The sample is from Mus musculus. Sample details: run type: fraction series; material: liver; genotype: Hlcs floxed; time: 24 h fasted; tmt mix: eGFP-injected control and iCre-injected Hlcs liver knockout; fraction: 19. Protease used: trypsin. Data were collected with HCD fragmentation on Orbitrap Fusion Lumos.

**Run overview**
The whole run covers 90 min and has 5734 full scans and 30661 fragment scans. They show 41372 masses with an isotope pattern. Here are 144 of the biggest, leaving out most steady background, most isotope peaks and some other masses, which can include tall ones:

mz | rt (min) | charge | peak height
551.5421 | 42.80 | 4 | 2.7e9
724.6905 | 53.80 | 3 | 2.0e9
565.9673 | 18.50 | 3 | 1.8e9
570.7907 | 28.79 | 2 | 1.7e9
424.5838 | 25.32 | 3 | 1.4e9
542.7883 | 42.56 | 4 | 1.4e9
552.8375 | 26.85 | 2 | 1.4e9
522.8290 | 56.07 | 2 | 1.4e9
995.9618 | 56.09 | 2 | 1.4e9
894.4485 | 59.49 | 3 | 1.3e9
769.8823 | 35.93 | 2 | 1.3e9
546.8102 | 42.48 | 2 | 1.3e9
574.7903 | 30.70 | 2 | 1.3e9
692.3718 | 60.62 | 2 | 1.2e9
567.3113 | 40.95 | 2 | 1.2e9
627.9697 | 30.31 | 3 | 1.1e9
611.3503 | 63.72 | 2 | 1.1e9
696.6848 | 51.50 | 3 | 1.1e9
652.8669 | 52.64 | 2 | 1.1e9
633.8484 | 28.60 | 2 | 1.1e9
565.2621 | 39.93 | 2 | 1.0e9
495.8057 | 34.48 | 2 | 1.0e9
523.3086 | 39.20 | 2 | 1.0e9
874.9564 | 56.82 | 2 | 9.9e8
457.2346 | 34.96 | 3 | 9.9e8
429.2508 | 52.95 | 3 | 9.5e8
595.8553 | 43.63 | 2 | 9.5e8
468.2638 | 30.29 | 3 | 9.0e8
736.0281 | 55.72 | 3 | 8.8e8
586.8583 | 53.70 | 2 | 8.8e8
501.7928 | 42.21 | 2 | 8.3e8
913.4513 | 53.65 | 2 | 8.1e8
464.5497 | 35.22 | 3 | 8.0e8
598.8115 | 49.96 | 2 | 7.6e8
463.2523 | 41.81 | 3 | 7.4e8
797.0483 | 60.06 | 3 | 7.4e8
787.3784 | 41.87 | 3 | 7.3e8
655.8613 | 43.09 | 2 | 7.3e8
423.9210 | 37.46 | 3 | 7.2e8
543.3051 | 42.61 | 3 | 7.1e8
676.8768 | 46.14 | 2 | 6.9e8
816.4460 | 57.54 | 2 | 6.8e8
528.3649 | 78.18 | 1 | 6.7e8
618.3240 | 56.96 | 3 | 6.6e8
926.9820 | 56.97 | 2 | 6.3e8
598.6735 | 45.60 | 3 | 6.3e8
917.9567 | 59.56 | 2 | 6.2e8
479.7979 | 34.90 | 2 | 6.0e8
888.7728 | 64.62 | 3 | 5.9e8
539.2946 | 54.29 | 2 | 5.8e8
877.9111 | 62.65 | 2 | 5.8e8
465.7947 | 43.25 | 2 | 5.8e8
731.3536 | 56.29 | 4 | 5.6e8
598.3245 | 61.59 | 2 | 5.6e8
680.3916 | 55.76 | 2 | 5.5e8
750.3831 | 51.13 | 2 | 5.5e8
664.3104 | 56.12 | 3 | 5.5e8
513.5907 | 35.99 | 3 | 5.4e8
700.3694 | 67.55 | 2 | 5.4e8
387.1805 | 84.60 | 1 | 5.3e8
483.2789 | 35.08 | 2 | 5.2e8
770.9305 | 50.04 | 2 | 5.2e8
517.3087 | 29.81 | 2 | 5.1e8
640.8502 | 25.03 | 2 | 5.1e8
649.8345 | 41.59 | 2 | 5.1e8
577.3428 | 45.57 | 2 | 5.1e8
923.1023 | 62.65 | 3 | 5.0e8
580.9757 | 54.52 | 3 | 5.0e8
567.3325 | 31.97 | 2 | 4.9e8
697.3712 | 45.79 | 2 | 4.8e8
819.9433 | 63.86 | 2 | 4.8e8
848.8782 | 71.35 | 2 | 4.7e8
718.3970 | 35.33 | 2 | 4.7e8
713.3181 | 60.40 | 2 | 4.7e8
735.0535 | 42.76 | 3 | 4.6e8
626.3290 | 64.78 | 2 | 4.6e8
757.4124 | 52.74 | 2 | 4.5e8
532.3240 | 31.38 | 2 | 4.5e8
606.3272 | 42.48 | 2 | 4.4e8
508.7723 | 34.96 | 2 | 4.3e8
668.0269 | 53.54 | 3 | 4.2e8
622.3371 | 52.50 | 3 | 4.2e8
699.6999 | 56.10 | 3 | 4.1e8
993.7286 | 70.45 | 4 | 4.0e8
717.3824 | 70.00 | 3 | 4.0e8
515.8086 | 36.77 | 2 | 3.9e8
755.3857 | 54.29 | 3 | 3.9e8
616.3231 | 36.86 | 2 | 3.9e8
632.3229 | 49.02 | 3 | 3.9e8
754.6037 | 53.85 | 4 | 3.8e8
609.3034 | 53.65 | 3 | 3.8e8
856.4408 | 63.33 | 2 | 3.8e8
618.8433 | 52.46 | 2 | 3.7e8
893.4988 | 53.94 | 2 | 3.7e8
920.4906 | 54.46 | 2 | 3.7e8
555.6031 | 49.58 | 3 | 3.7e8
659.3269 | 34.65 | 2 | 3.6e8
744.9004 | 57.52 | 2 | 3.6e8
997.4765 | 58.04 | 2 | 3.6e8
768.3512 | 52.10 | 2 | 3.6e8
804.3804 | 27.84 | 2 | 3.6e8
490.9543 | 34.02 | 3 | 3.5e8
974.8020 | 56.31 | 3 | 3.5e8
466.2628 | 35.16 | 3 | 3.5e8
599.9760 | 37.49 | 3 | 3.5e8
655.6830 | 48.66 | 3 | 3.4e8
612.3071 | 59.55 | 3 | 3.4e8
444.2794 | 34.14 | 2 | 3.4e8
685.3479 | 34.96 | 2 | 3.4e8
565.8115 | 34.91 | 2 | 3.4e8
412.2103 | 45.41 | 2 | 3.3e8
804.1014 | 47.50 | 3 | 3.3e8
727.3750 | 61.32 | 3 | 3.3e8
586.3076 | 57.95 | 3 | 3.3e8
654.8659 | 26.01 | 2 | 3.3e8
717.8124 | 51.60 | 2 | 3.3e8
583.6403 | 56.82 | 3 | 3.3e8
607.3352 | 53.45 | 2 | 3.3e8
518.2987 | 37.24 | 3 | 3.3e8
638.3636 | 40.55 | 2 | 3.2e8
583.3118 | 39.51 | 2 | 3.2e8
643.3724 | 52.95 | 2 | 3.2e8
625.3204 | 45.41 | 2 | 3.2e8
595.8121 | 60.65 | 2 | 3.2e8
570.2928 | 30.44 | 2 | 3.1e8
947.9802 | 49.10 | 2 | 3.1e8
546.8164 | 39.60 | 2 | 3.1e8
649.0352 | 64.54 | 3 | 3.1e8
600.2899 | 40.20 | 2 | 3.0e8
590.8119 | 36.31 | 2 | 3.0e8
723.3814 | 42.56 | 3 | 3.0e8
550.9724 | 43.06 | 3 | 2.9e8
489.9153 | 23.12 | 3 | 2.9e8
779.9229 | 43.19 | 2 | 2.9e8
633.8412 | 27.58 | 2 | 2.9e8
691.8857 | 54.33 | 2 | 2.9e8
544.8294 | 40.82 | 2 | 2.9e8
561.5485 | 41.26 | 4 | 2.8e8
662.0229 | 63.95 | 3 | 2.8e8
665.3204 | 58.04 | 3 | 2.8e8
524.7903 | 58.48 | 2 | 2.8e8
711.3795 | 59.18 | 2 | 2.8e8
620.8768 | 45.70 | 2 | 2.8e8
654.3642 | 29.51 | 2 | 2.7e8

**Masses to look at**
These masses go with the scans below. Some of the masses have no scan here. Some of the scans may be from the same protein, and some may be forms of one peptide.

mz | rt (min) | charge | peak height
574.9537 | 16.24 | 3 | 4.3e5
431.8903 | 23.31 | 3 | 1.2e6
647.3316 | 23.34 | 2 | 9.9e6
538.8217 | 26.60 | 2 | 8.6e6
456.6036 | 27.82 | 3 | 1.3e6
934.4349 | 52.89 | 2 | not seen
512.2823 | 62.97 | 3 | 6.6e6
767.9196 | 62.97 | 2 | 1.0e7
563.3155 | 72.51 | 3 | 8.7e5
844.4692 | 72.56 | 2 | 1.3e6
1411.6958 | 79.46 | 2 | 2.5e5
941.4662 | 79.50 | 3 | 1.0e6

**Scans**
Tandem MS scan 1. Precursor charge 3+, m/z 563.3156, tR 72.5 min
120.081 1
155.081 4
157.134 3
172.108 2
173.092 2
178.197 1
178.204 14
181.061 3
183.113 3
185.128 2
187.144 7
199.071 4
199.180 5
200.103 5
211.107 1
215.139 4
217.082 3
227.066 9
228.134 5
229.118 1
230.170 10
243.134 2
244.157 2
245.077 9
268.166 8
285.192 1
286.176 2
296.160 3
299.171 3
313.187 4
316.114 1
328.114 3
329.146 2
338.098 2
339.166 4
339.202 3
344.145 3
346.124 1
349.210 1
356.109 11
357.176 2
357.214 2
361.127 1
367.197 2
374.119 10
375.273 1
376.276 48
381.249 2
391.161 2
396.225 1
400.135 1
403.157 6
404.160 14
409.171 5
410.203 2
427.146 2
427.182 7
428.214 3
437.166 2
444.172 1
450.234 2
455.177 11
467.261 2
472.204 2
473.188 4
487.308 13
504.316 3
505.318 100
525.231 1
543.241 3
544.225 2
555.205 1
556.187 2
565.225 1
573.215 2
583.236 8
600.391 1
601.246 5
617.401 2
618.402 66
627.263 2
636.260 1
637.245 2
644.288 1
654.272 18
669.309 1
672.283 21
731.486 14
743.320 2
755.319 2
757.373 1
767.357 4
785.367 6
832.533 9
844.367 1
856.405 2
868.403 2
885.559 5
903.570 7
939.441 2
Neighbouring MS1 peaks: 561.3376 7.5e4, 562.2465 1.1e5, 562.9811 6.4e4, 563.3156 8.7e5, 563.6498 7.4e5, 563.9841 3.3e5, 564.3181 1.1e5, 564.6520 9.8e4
Assignment: EDEVQAIATLIEK[TMT6plex], probability 0.99
Protein: Coiled-coil domain-containing protein 43 (Ccdc43, Q9CR29)
Ions assigned: 376.28 is y1, 505.32 is y2, 618.40 is y3, 731.49 is y4, 832.53 is y5, 903.57 is y6, 245.08 is b2, 374.12 is b3, 473.19 is b4, 601.25 is b5, 672.28 is b6, 785.37 is b7, 856.41 is b8, 487.31 is y2-H2O, 244.16 is y2-H2O 2+, 600.39 is y3-H2O, 885.56 is y6-H2O, 227.07 is b2-H2O, 356.11 is b3-H2O, 455.18 is b4-H2O, 583.24 is b5-H2O, 654.27 is b6-H2O, 767.36 is b7-H2O, 939.44 is b9-H2O, 217.08 is a2, 346.12 is a3, 644.29 is a6, 757.37 is a7, 155.08 is int AT-H2O, 157.13 is int AI-CO, 172.11 is int QA-CO, 173.09 is int AT, 185.13 is int AI, 187.14 is int TL-CO, 200.10 is int QA, 211.11 is int EV-H2O, 215.14 is int TL, 228.13 is int VQ, 229.12 is int EV, 243.13 is int IE, 268.17 is int IAT-H2O, 286.18 is int IAT, 299.17 is int VQA, 313.19 is int QAI, 339.17 is int EVQ-H2O, 344.15 is int DEV, 357.18 is int EVQ, 357.21 is int AIAT, 428.21 is int EVQA, 472.20 is int DEVQ, 230.17 is whole tag

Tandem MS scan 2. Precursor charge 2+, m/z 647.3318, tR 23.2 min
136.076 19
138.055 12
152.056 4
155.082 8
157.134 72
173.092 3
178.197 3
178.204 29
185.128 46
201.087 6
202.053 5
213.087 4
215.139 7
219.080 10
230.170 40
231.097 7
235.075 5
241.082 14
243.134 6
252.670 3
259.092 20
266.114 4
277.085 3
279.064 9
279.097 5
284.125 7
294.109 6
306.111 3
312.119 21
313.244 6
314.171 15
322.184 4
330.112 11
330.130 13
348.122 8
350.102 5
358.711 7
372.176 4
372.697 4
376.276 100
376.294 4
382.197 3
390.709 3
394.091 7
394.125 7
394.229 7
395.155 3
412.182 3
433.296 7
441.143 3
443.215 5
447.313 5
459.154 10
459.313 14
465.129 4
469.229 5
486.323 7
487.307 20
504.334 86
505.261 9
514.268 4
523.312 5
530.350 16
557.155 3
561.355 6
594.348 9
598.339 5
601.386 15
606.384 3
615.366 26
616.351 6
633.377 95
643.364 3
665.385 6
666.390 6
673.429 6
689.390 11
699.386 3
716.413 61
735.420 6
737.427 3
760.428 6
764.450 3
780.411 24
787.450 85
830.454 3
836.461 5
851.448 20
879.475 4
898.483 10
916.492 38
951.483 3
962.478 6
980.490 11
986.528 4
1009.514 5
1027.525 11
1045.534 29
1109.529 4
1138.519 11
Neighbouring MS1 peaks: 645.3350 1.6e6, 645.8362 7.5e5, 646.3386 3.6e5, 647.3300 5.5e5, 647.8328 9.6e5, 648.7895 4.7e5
Assignment: ALEEAM[Oxidation]EQK[TMT6plex], probability 0.99
Protein: Myosin-9 (Myh9, Q8VDD5)
Ions assigned: 376.28 is y1, 504.33 is y2, 633.38 is y3, 780.41 is y4, 390.71 is y4 2+, 851.45 is y5, 980.49 is y6, 1109.53 is y7, 185.13 is b2, 314.17 is b3, 443.22 is b4, 486.32 is y2-H2O, 487.31 is y2-NH3, 615.37 is y3-H2O, 616.35 is y3-NH3, 716.41 is y4-CH4SO, 358.71 is y4-CH4SO 2+, 382.20 is y4-NH3 2+, 787.45 is y5-CH4SO, 916.49 is y6-CH4SO, 962.48 is y6-H2O, 1045.53 is y7-CH4SO, 157.13 is a2, 173.09 is int EA-CO, 201.09 is int EA, 215.14 is int LE-CO, 219.08 is int AM[Oxidation], 231.10 is int EE-CO, 241.08 is int EE-H2O, 243.13 is int LE, 259.09 is int EE, 277.09 is int M[Oxidation]E, 312.12 is int EEA-H2O, 330.11 is int EAM[Oxidation]-H2O, 330.13 is int EEA, 348.12 is int EAM[Oxidation], 372.18 is int LEE, 230.17 is whole tag

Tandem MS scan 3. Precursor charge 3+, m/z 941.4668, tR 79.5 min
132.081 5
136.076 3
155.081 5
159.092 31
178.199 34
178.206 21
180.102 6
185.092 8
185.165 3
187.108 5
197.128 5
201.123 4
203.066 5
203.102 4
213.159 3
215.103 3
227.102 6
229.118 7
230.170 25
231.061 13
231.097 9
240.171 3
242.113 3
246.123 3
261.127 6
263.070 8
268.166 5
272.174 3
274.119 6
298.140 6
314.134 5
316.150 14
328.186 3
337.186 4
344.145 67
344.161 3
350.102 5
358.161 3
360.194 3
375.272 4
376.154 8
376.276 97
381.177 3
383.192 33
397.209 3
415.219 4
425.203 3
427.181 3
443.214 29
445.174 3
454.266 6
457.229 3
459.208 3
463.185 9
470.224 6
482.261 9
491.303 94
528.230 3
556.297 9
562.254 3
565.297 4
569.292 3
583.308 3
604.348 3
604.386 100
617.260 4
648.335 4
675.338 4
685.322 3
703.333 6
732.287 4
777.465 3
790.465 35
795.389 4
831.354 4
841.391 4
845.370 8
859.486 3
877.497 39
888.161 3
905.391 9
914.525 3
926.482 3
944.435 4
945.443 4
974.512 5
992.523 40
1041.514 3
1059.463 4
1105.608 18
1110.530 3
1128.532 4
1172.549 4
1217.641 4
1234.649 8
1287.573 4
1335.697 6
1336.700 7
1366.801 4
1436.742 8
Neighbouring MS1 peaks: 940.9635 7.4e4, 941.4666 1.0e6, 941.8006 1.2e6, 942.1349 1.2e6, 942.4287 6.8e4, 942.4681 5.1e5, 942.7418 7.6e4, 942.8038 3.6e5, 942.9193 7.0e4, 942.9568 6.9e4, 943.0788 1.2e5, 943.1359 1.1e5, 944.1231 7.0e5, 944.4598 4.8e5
Assignment: DDLVLM[Oxidation]DSPGIDVTTELDSWIDK[TMT6plex], probability 0.99
Protein: Mitofusin-2 (Mfn2, Q80U63)
Ions assigned: 376.28 is y1, 491.30 is y2, 604.39 is y3, 790.47 is y4, 877.50 is y5, 992.52 is y6, 1105.61 is y7, 1234.65 is y8, 1335.70 is y9, 1436.74 is y10, 231.06 is b2, 344.15 is b3, 443.21 is b4, 556.30 is b5, 703.33 is b6, 905.39 is b8, 1059.46 is b10, 1172.55 is b11, 1287.57 is b12, 859.49 is y5-H2O, 974.51 is y6-H2O, 425.20 is b4-H2O, 685.32 is b6-H2O, 841.39 is b8-CH4SO, 203.07 is a2, 316.15 is a3, 415.22 is a4, 675.34 is a6, 155.08 is int PG, 185.09 is int SP, 185.17 is int LV-CO, 187.11 is int DV-CO, 201.12 is int VT, 203.10 is int TT, 213.16 is int LV, 215.10 is int DV, 229.12 is int DL, 231.10 is int TE, 242.11 is int SPG, 246.12 is int SW-CO, 261.13 is int LM[Oxidation], 263.07 is int M[Oxidation]D, 268.17 is int PGI, 274.12 is int SW, 328.19 is int DLV, 350.10 is int M[Oxidation]DS, 358.16 is int ELD, 360.19 is int VLM[Oxidation], 376.15 is int LM[Oxidation]D, 383.19 is int PGID, 459.21 is int TELD, 463.19 is int LM[Oxidation]DS, 482.26 is int PGIDV, 583.31 is int PGIDVT, 159.09 is imm(W), 230.17 is whole tag, 1336.70 is y9 isotope

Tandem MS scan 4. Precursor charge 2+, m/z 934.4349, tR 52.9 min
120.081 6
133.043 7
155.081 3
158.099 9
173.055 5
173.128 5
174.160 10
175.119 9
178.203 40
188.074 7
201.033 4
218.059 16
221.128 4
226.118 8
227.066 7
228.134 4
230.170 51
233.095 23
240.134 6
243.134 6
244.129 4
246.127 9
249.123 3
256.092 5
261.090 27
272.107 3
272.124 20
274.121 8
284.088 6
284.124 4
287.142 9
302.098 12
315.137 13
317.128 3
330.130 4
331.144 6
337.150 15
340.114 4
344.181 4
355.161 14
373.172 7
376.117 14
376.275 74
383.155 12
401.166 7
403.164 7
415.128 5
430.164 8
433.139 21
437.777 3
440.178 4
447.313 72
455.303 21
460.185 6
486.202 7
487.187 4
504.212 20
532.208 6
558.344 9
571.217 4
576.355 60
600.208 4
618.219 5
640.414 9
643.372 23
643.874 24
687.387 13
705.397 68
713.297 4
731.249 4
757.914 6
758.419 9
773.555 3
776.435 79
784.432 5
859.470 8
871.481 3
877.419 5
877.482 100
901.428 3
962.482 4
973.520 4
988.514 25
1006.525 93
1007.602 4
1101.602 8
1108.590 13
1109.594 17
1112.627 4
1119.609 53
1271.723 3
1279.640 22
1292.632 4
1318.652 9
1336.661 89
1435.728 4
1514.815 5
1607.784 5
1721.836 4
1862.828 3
Assignment: MEDGVGC[Carbamidomethyl]LETAEEAK[TMT6plex], probability 0.99
Protein: Myosin-9 (Myh9, Q8VDD5)
Ions assigned: 376.28 is y1, 447.31 is y2, 576.36 is y3, 705.40 is y4, 776.44 is y5, 877.48 is y6, 1006.53 is y7, 1119.61 is y8, 1279.64 is y9, 1336.66 is y10, 1435.73 is y11, 1607.78 is y13, 261.09 is b2, 376.12 is b3, 433.14 is b4, 532.21 is b5, 558.34 is y3-H2O, 687.39 is y4-H2O, 758.42 is y5-H2O, 859.47 is y6-H2O, 988.51 is y7-H2O, 1101.60 is y8-H2O, 1318.65 is y10-H2O, 415.13 is b4-H2O, 571.22 is b6-H2O, 731.25 is b7-H2O, 233.10 is a2, 504.21 is a5, 173.06 is int DG, 218.06 is int GC[Carbamidomethyl], 243.13 is int LE, 246.13 is int C[Carbamidomethyl]L-CO, 272.12 is int DGV, 274.12 is int C[Carbamidomethyl]L, 284.09 is int EDG-H2O, 302.10 is int EDG, 317.13 is int VGC[Carbamidomethyl], 330.13 is int AEE, 331.14 is int GC[Carbamidomethyl]L, 344.18 is int LET, 401.17 is int EDGV, 403.16 is int C[Carbamidomethyl]LE, 460.19 is int GC[Carbamidomethyl]LE, 133.04 is imm(C(cam)), 230.17 is whole tag

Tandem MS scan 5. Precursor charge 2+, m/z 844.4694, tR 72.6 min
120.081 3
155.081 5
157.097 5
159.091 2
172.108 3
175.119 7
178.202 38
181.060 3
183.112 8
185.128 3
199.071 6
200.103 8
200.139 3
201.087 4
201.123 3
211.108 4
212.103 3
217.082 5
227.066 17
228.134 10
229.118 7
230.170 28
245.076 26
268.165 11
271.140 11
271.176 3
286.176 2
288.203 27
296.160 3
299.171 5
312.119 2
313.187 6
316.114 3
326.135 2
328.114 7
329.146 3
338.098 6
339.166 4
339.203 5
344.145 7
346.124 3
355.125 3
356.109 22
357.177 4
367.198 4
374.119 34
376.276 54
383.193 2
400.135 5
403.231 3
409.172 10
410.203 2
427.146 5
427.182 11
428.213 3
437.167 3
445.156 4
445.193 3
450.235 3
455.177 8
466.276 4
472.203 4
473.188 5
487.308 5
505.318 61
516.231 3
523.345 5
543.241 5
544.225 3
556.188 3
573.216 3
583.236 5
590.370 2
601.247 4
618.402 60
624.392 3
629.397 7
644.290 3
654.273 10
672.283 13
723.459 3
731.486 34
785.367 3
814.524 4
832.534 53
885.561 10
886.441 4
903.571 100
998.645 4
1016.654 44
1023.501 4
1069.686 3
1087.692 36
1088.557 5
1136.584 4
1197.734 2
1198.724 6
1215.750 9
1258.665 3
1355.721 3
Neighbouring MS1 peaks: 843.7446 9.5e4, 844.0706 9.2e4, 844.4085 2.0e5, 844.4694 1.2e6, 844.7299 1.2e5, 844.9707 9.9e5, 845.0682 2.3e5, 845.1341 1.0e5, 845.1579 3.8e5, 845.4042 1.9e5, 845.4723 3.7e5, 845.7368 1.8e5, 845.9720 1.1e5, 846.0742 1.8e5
Same neutral mass as scan 1, in a different charge state and at about the same time. Shared peaks include that scan's b6, b7, y1, y2, y3, y4, y5 and y6.
Assignment: EDEVQAIATLIEK[TMT6plex], probability 0.99
Protein: Coiled-coil domain-containing protein 43 (Ccdc43, Q9CR29)
Ions assigned: 376.28 is y1, 505.32 is y2, 618.40 is y3, 731.49 is y4, 832.53 is y5, 903.57 is y6, 1016.65 is y7, 1087.69 is y8, 1215.75 is y9, 245.08 is b2, 374.12 is b3, 473.19 is b4, 601.25 is b5, 672.28 is b6, 785.37 is b7, 487.31 is y2-H2O, 814.52 is y5-H2O, 885.56 is y6-H2O, 998.65 is y7-H2O, 1069.69 is y8-H2O, 1197.73 is y9-H2O, 1198.72 is y9-NH3, 227.07 is b2-H2O, 356.11 is b3-H2O, 455.18 is b4-H2O, 583.24 is b5-H2O, 654.27 is b6-H2O, 217.08 is a2, 346.12 is a3, 445.19 is a4, 644.29 is a6, 172.11 is int QA-CO, 185.13 is int AI, 200.10 is int QA, 200.14 is int VQ-CO, 201.12 is int EV-CO, 211.11 is int EV-H2O, 228.13 is int VQ, 229.12 is int EV, 268.17 is int IAT-H2O, 286.18 is int IAT, 299.17 is int VQA, 313.19 is int QAI, 326.14 is int DEV-H2O, 339.17 is int EVQ-H2O, 344.15 is int DEV, 357.18 is int EVQ, 428.21 is int EVQA, 472.20 is int DEVQ, 230.17 is whole tag

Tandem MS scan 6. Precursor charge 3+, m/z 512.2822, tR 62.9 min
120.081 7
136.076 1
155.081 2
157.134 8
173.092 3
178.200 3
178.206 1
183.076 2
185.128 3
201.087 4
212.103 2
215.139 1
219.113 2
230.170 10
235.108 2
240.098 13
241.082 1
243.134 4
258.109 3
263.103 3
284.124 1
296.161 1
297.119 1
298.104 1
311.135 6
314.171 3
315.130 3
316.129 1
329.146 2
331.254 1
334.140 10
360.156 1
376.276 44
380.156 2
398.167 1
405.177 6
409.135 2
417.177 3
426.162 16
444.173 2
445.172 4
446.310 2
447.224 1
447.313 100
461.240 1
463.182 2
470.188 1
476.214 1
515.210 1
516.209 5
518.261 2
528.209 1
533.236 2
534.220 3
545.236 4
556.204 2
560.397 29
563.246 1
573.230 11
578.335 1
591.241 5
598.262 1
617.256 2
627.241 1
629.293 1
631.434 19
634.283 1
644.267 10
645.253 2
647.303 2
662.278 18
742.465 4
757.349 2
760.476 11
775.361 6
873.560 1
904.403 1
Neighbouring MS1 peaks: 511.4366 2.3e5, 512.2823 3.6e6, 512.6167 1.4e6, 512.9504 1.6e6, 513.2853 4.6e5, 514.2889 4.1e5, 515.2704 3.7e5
Assignment: EQADFAIEALAK[TMT6plex], probability 0.99
Protein: Myosin-9 (Myh9, Q8VDD5) (or a close relative)
Ions assigned: 376.28 is y1, 447.31 is y2, 560.40 is y3, 631.43 is y4, 760.48 is y5, 873.56 is y6, 258.11 is b2, 329.15 is b3, 444.17 is b4, 591.24 is b5, 662.28 is b6, 775.36 is b7, 904.40 is b8, 742.47 is y5-H2O, 240.10 is b2-H2O, 241.08 is b2-NH3, 311.14 is b3-H2O, 426.16 is b4-H2O, 573.23 is b5-H2O, 644.27 is b6-H2O, 645.25 is b6-NH3, 757.35 is b7-H2O, 563.25 is a5, 634.28 is a6, 157.13 is int AI-CO, 173.09 is int EA-CO, 183.08 is int EA-H2O, 185.13 is int AI, 201.09 is int EA, 215.14 is int IE-CO, 219.11 is int FA, 235.11 is int DF-CO, 243.13 is int IE, 263.10 is int DF, 296.16 is int AIE-H2O, 314.17 is int AIE, 315.13 is int QAD, 334.14 is int ADF, 405.18 is int ADFA, 447.22 is int DFAI, 461.24 is int FAIE, 120.08 is imm(F), 230.17 is whole tag

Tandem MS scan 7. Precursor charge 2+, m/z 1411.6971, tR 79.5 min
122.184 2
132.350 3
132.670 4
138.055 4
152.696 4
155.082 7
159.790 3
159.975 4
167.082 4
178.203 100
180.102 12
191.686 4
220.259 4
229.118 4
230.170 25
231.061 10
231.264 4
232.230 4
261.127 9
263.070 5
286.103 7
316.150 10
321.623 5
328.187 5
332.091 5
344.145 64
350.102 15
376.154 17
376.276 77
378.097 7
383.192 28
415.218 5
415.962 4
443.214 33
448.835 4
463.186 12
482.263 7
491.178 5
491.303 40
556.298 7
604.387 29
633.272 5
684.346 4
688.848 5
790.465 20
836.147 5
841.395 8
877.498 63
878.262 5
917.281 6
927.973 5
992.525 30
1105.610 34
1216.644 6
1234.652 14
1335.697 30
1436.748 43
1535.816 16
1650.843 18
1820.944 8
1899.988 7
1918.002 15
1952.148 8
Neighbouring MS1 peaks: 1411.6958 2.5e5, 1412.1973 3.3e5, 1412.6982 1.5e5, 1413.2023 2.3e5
Same neutral mass as scan 3, in a different charge state and at about the same time. Recurring here: scan 3's y3, y4, y5, y6, y7, y8, y9 and y10.
Assignment: DDLVLM[Oxidation]DSPGIDVTTELDSWIDK[TMT6plex], probability 0.98
Protein: Mitofusin-2 (Mfn2, Q80U63)
Ions assigned: 376.28 is y1, 491.30 is y2, 604.39 is y3, 790.47 is y4, 877.50 is y5, 992.53 is y6, 1105.61 is y7, 1234.65 is y8, 1335.70 is y9, 1436.75 is y10, 1535.82 is y11, 1650.84 is y12, 1820.94 is y14, 1918.00 is y15, 231.06 is b2, 344.15 is b3, 443.21 is b4, 556.30 is b5, 1216.64 is y8-H2O, 1899.99 is y15-H2O, 841.40 is b8-CH4SO, 316.15 is a3, 415.22 is a4, 155.08 is int PG, 229.12 is int DL, 261.13 is int LM[Oxidation], 263.07 is int M[Oxidation]D, 328.19 is int DLV, 332.09 is int M[Oxidation]DS-H2O, 350.10 is int M[Oxidation]DS, 376.15 is int LM[Oxidation]D, 383.19 is int PGID, 463.19 is int LM[Oxidation]DS, 482.26 is int PGIDV, 230.17 is whole tag

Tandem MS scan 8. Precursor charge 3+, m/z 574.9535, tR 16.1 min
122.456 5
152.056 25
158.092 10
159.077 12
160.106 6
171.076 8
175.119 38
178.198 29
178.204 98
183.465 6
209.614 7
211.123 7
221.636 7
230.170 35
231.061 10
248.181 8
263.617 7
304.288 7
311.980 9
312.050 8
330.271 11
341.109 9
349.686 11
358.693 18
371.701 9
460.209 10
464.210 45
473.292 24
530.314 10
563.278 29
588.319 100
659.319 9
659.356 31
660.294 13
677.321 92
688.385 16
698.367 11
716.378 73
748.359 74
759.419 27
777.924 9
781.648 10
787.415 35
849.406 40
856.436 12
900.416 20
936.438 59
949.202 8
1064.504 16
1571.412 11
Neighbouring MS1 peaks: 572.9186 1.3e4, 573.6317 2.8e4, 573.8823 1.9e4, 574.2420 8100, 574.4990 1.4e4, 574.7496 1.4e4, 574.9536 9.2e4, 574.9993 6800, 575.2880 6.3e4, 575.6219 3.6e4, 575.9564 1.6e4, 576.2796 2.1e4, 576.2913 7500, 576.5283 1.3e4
Assignment: K[TMT6plex]DDAGASTANVSSDR, probability 0.80; [TMT6plex]-KDDAGASTANVSSDR, probability 0.20
Positional isomers that this scan does not fully resolve.
Protein: Coiled-coil domain-containing protein 43 (Ccdc43, Q9CR29)
Ions assigned, taking the likeliest candidate: 175.12 is y1, 464.21 is y4, 563.28 is y5, 677.32 is y6, 748.36 is y7, 849.41 is y8, 936.44 is y9, 1064.50 is y11, 473.29 is b2, 588.32 is b3, 659.36 is b4, 716.38 is b5, 358.69 is b5 2+, 787.42 is b6, 158.09 is y1-NH3, 660.29 is y6-NH3, 460.21 is y9-NH3 2+, 698.37 is b5-H2O, 349.69 is b5-H2O 2+, 856.44 is b7-H2O, 330.27 is a1, 688.39 is a5, 759.42 is a6, 159.08 is int AS, 231.06 is int DD, 230.17 is whole tag

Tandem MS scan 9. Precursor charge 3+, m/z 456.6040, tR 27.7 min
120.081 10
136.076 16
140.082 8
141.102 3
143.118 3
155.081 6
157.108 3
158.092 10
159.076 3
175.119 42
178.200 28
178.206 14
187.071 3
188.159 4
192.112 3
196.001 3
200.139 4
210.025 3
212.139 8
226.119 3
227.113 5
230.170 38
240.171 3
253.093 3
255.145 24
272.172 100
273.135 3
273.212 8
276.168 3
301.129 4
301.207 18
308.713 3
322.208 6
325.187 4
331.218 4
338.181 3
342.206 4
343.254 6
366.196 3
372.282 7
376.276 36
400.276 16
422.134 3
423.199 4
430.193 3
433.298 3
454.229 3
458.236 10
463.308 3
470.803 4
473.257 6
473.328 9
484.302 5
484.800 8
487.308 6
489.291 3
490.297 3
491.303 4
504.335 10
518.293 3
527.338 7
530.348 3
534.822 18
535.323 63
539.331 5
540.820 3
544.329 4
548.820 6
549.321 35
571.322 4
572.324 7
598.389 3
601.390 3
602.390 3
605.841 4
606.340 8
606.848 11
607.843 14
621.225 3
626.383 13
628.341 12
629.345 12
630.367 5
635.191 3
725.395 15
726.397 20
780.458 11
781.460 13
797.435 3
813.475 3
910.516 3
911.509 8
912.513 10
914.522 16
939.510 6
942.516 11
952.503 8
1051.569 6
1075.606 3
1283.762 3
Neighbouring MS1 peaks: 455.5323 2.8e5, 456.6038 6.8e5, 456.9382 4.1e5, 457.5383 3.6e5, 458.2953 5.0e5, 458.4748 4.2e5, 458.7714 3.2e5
Assignment: [TMT6plex]-AVSRPGLGEPR, probability 0.99
Protein: H-2 class I histocompatibility antigen, L-D alpha chain (H2-L, P01897) (or a close relative)
Ions assigned: 175.12 is y1, 272.17 is y2, 458.24 is y4, 571.32 is y5, 628.34 is y6, 725.40 is y7, 301.21 is b1, 400.28 is b2, 487.31 is b3, 322.21 is b4 2+, 484.30 is b8 2+, 548.82 is b9 2+, 157.11 is y1-H2O, 158.09 is y1-NH3, 255.15 is y2-NH3, 626.38 is b4-NH3, 780.46 is b6-NH3, 273.21 is a1, 372.28 is a2, 325.19 is int PGLG, 454.23 is int PGLGE, 230.17 is whole tag

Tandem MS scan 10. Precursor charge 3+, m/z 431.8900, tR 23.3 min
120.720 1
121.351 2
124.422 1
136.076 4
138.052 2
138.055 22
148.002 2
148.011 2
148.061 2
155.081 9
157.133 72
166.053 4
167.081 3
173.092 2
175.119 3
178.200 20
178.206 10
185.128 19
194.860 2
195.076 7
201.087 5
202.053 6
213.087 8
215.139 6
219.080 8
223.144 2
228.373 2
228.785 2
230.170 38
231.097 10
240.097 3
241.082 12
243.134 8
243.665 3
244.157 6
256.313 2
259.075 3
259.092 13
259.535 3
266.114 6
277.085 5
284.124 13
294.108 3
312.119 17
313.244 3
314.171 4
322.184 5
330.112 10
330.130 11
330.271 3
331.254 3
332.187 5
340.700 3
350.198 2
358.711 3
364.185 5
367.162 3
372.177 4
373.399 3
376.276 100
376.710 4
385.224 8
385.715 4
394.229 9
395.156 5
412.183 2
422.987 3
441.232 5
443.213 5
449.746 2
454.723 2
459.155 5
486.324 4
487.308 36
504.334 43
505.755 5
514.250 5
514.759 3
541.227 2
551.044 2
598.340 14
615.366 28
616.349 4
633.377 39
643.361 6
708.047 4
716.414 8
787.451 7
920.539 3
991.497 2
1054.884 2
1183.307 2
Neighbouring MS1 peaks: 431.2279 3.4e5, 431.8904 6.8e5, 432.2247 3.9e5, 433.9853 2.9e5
Same neutral mass as scan 2, in a different charge state and at about the same time. Recurring here: scan 2's b2, b3, b4, y1, y2 and y3.
Assignment: ALEEAM[Oxidation]EQK[TMT6plex], probability 0.99
Protein: Myosin-9 (Myh9, Q8VDD5)
Ions assigned: 376.28 is y1, 504.33 is y2, 633.38 is y3, 185.13 is b2, 314.17 is b3, 443.21 is b4, 514.25 is b5, 486.32 is y2-H2O, 487.31 is y2-NH3, 244.16 is y2-NH3 2+, 615.37 is y3-H2O, 616.35 is y3-NH3, 716.41 is y4-CH4SO, 787.45 is y5-CH4SO, 157.13 is a2, 173.09 is int EA-CO, 201.09 is int EA, 215.14 is int LE-CO, 219.08 is int AM[Oxidation], 231.10 is int EE-CO, 241.08 is int EE-H2O, 243.13 is int LE, 259.08 is int M[Oxidation]E-H2O, 259.09 is int EE, 277.09 is int M[Oxidation]E, 312.12 is int EEA-H2O, 330.13 is int EEA, 372.18 is int LEE, 230.17 is whole tag

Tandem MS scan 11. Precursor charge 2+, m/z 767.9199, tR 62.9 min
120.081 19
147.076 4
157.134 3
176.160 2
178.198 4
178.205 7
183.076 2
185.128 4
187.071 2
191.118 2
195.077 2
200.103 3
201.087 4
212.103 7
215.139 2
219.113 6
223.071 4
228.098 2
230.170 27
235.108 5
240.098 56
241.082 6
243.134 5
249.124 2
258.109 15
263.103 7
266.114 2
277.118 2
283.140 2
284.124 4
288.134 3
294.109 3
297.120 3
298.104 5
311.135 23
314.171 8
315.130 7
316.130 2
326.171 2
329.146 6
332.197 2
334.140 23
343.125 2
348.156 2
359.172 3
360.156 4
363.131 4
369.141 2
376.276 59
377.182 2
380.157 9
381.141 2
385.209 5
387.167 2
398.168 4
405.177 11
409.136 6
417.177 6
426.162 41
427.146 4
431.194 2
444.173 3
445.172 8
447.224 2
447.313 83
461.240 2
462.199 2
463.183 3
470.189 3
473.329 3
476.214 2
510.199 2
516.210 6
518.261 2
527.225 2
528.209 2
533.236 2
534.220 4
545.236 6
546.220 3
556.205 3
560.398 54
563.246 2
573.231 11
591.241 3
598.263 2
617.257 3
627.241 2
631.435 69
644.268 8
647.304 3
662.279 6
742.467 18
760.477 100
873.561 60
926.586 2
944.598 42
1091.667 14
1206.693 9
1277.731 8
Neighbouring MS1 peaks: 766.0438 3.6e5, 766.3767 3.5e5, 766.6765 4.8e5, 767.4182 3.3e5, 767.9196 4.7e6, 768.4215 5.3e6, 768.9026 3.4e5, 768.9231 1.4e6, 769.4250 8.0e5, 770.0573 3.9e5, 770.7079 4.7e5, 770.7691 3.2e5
The same neutral mass as scan 6, in a different charge state and at about the same time. The peaks in common include that scan's b5, b6, y1, y2, y3, y4, y5 and y6.
Assignment: EQADFAIEALAK[TMT6plex], probability 0.99
Protein: Myosin-9 (Myh9, Q8VDD5) (or a close relative)
Ions assigned: 376.28 is y1, 447.31 is y2, 560.40 is y3, 631.44 is y4, 760.48 is y5, 873.56 is y6, 944.60 is y7, 1091.67 is y8, 1206.69 is y9, 1277.73 is y10, 258.11 is b2, 329.15 is b3, 444.17 is b4, 591.24 is b5, 662.28 is b6, 742.47 is y5-H2O, 926.59 is y7-H2O, 240.10 is b2-H2O, 241.08 is b2-NH3, 311.14 is b3-H2O, 426.16 is b4-H2O, 427.15 is b4-NH3, 573.23 is b5-H2O, 644.27 is b6-H2O, 563.25 is a5, 157.13 is int AI-CO, 183.08 is int EA-H2O, 185.13 is int AI, 187.07 is int AD, 191.12 is int FA-CO, 200.10 is int QA, 201.09 is int EA, 215.14 is int IE-CO, 219.11 is int FA, 235.11 is int DF-CO, 243.13 is int IE, 263.10 is int DF, 314.17 is int AIE, 315.13 is int QAD, 332.20 is int FAI, 334.14 is int ADF, 385.21 is int AIEA, 405.18 is int ADFA, 447.22 is int DFAI, 461.24 is int FAIE, 462.20 is int QADF, 120.08 is imm(F), 230.17 is whole tag

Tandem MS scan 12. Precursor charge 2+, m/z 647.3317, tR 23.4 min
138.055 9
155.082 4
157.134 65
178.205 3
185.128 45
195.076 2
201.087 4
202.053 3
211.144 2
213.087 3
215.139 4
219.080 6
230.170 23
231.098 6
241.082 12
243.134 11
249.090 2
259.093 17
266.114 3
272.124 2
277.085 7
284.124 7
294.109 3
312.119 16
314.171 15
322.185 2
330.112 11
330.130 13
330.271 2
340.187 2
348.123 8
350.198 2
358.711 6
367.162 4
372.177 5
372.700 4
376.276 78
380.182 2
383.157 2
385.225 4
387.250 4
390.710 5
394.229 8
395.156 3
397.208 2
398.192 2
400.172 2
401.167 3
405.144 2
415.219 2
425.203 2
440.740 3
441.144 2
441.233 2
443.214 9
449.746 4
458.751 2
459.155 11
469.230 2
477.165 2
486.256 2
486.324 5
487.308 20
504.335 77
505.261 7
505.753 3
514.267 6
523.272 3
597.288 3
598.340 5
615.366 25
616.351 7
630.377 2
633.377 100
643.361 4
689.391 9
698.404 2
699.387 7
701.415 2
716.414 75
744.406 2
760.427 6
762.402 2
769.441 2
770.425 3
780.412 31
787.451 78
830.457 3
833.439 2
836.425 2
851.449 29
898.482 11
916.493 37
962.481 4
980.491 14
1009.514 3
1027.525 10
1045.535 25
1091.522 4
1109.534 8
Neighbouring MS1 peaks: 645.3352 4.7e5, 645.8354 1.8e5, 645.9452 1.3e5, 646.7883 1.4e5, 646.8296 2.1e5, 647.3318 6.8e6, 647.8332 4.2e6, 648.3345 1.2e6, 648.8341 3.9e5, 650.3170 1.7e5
Same precursor as scan 2 and at about the same time. The peaks in common include that scan's y1, y2, y3, y4, y4 2+, y5, y6 and y7.
Assignment: ALEEAM[Oxidation]EQK[TMT6plex], probability 0.99
Protein: Myosin-9 (Myh9, Q8VDD5)
Ions assigned: 376.28 is y1, 504.34 is y2, 633.38 is y3, 780.41 is y4, 390.71 is y4 2+, 851.45 is y5, 980.49 is y6, 1109.53 is y7, 185.13 is b2, 314.17 is b3, 443.21 is b4, 486.32 is y2-H2O, 487.31 is y2-NH3, 615.37 is y3-H2O, 616.35 is y3-NH3, 716.41 is y4-CH4SO, 762.40 is y4-H2O, 358.71 is y4-CH4SO 2+, 787.45 is y5-CH4SO, 833.44 is y5-H2O, 916.49 is y6-CH4SO, 962.48 is y6-H2O, 1045.54 is y7-CH4SO, 1091.52 is y7-H2O, 425.20 is b4-H2O, 597.29 is b6-CH4SO, 157.13 is a2, 415.22 is a4, 201.09 is int EA, 215.14 is int LE-CO, 219.08 is int AM[Oxidation], 231.10 is int EE-CO, 241.08 is int EE-H2O, 243.13 is int LE, 249.09 is int M[Oxidation]E-CO, 259.09 is int EE, 277.09 is int M[Oxidation]E, 312.12 is int EEA-H2O, 330.11 is int EAM[Oxidation]-H2O, 330.13 is int EEA, 348.12 is int EAM[Oxidation], 372.18 is int LEE, 405.14 is int M[Oxidation]EQ, 477.17 is int EEAM[Oxidation], 230.17 is whole tag

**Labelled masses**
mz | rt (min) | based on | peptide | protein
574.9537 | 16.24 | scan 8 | K[TMT6plex]DDAGASTANVSSDR (site uncertain) | Ccdc43
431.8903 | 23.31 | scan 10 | ALEEAM[Oxidation]EQK[TMT6plex] | Myh9
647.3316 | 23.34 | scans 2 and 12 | ALEEAM[Oxidation]EQK[TMT6plex] | Myh9
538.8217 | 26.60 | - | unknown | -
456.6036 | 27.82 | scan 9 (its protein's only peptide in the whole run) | [TMT6plex]-AVSRPGLGEPR | H2-L (or a close relative) (rests on one peptide)
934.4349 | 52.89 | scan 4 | MEDGVGC[Carbamidomethyl]LETAEEAK[TMT6plex] | Myh9
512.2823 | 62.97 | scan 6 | EQADFAIEALAK[TMT6plex] | Myh9 (or a close relative)
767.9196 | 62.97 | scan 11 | EQADFAIEALAK[TMT6plex] | Myh9 (or a close relative)
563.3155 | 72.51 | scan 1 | EDEVQAIATLIEK[TMT6plex] | Ccdc43
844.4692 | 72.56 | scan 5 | EDEVQAIATLIEK[TMT6plex] | Ccdc43
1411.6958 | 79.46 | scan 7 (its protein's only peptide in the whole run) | DDLVLM[Oxidation]DSPGIDVTTELDSWIDK[TMT6plex] | Mfn2 (rests on one peptide)
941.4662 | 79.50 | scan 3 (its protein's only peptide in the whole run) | DDLVLM[Oxidation]DSPGIDVTTELDSWIDK[TMT6plex] | Mfn2 (rests on one peptide)

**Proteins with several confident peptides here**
- Scans 1, 5 and 8: 2 peptides of Coiled-coil domain-containing protein 43 (Ccdc43, Q9CR29). These scans cover residues 95-107 and 146-160 of its 222 residues.
- Scans 2, 4, 6, 10, 11 and 12: 3 peptides of Myosin-9 (Myh9, Q8VDD5). These scans cover residues 408-419, 1373-1387 and 1484-1492 of its 1960 residues. 1 of the peptides could also come from a close relative.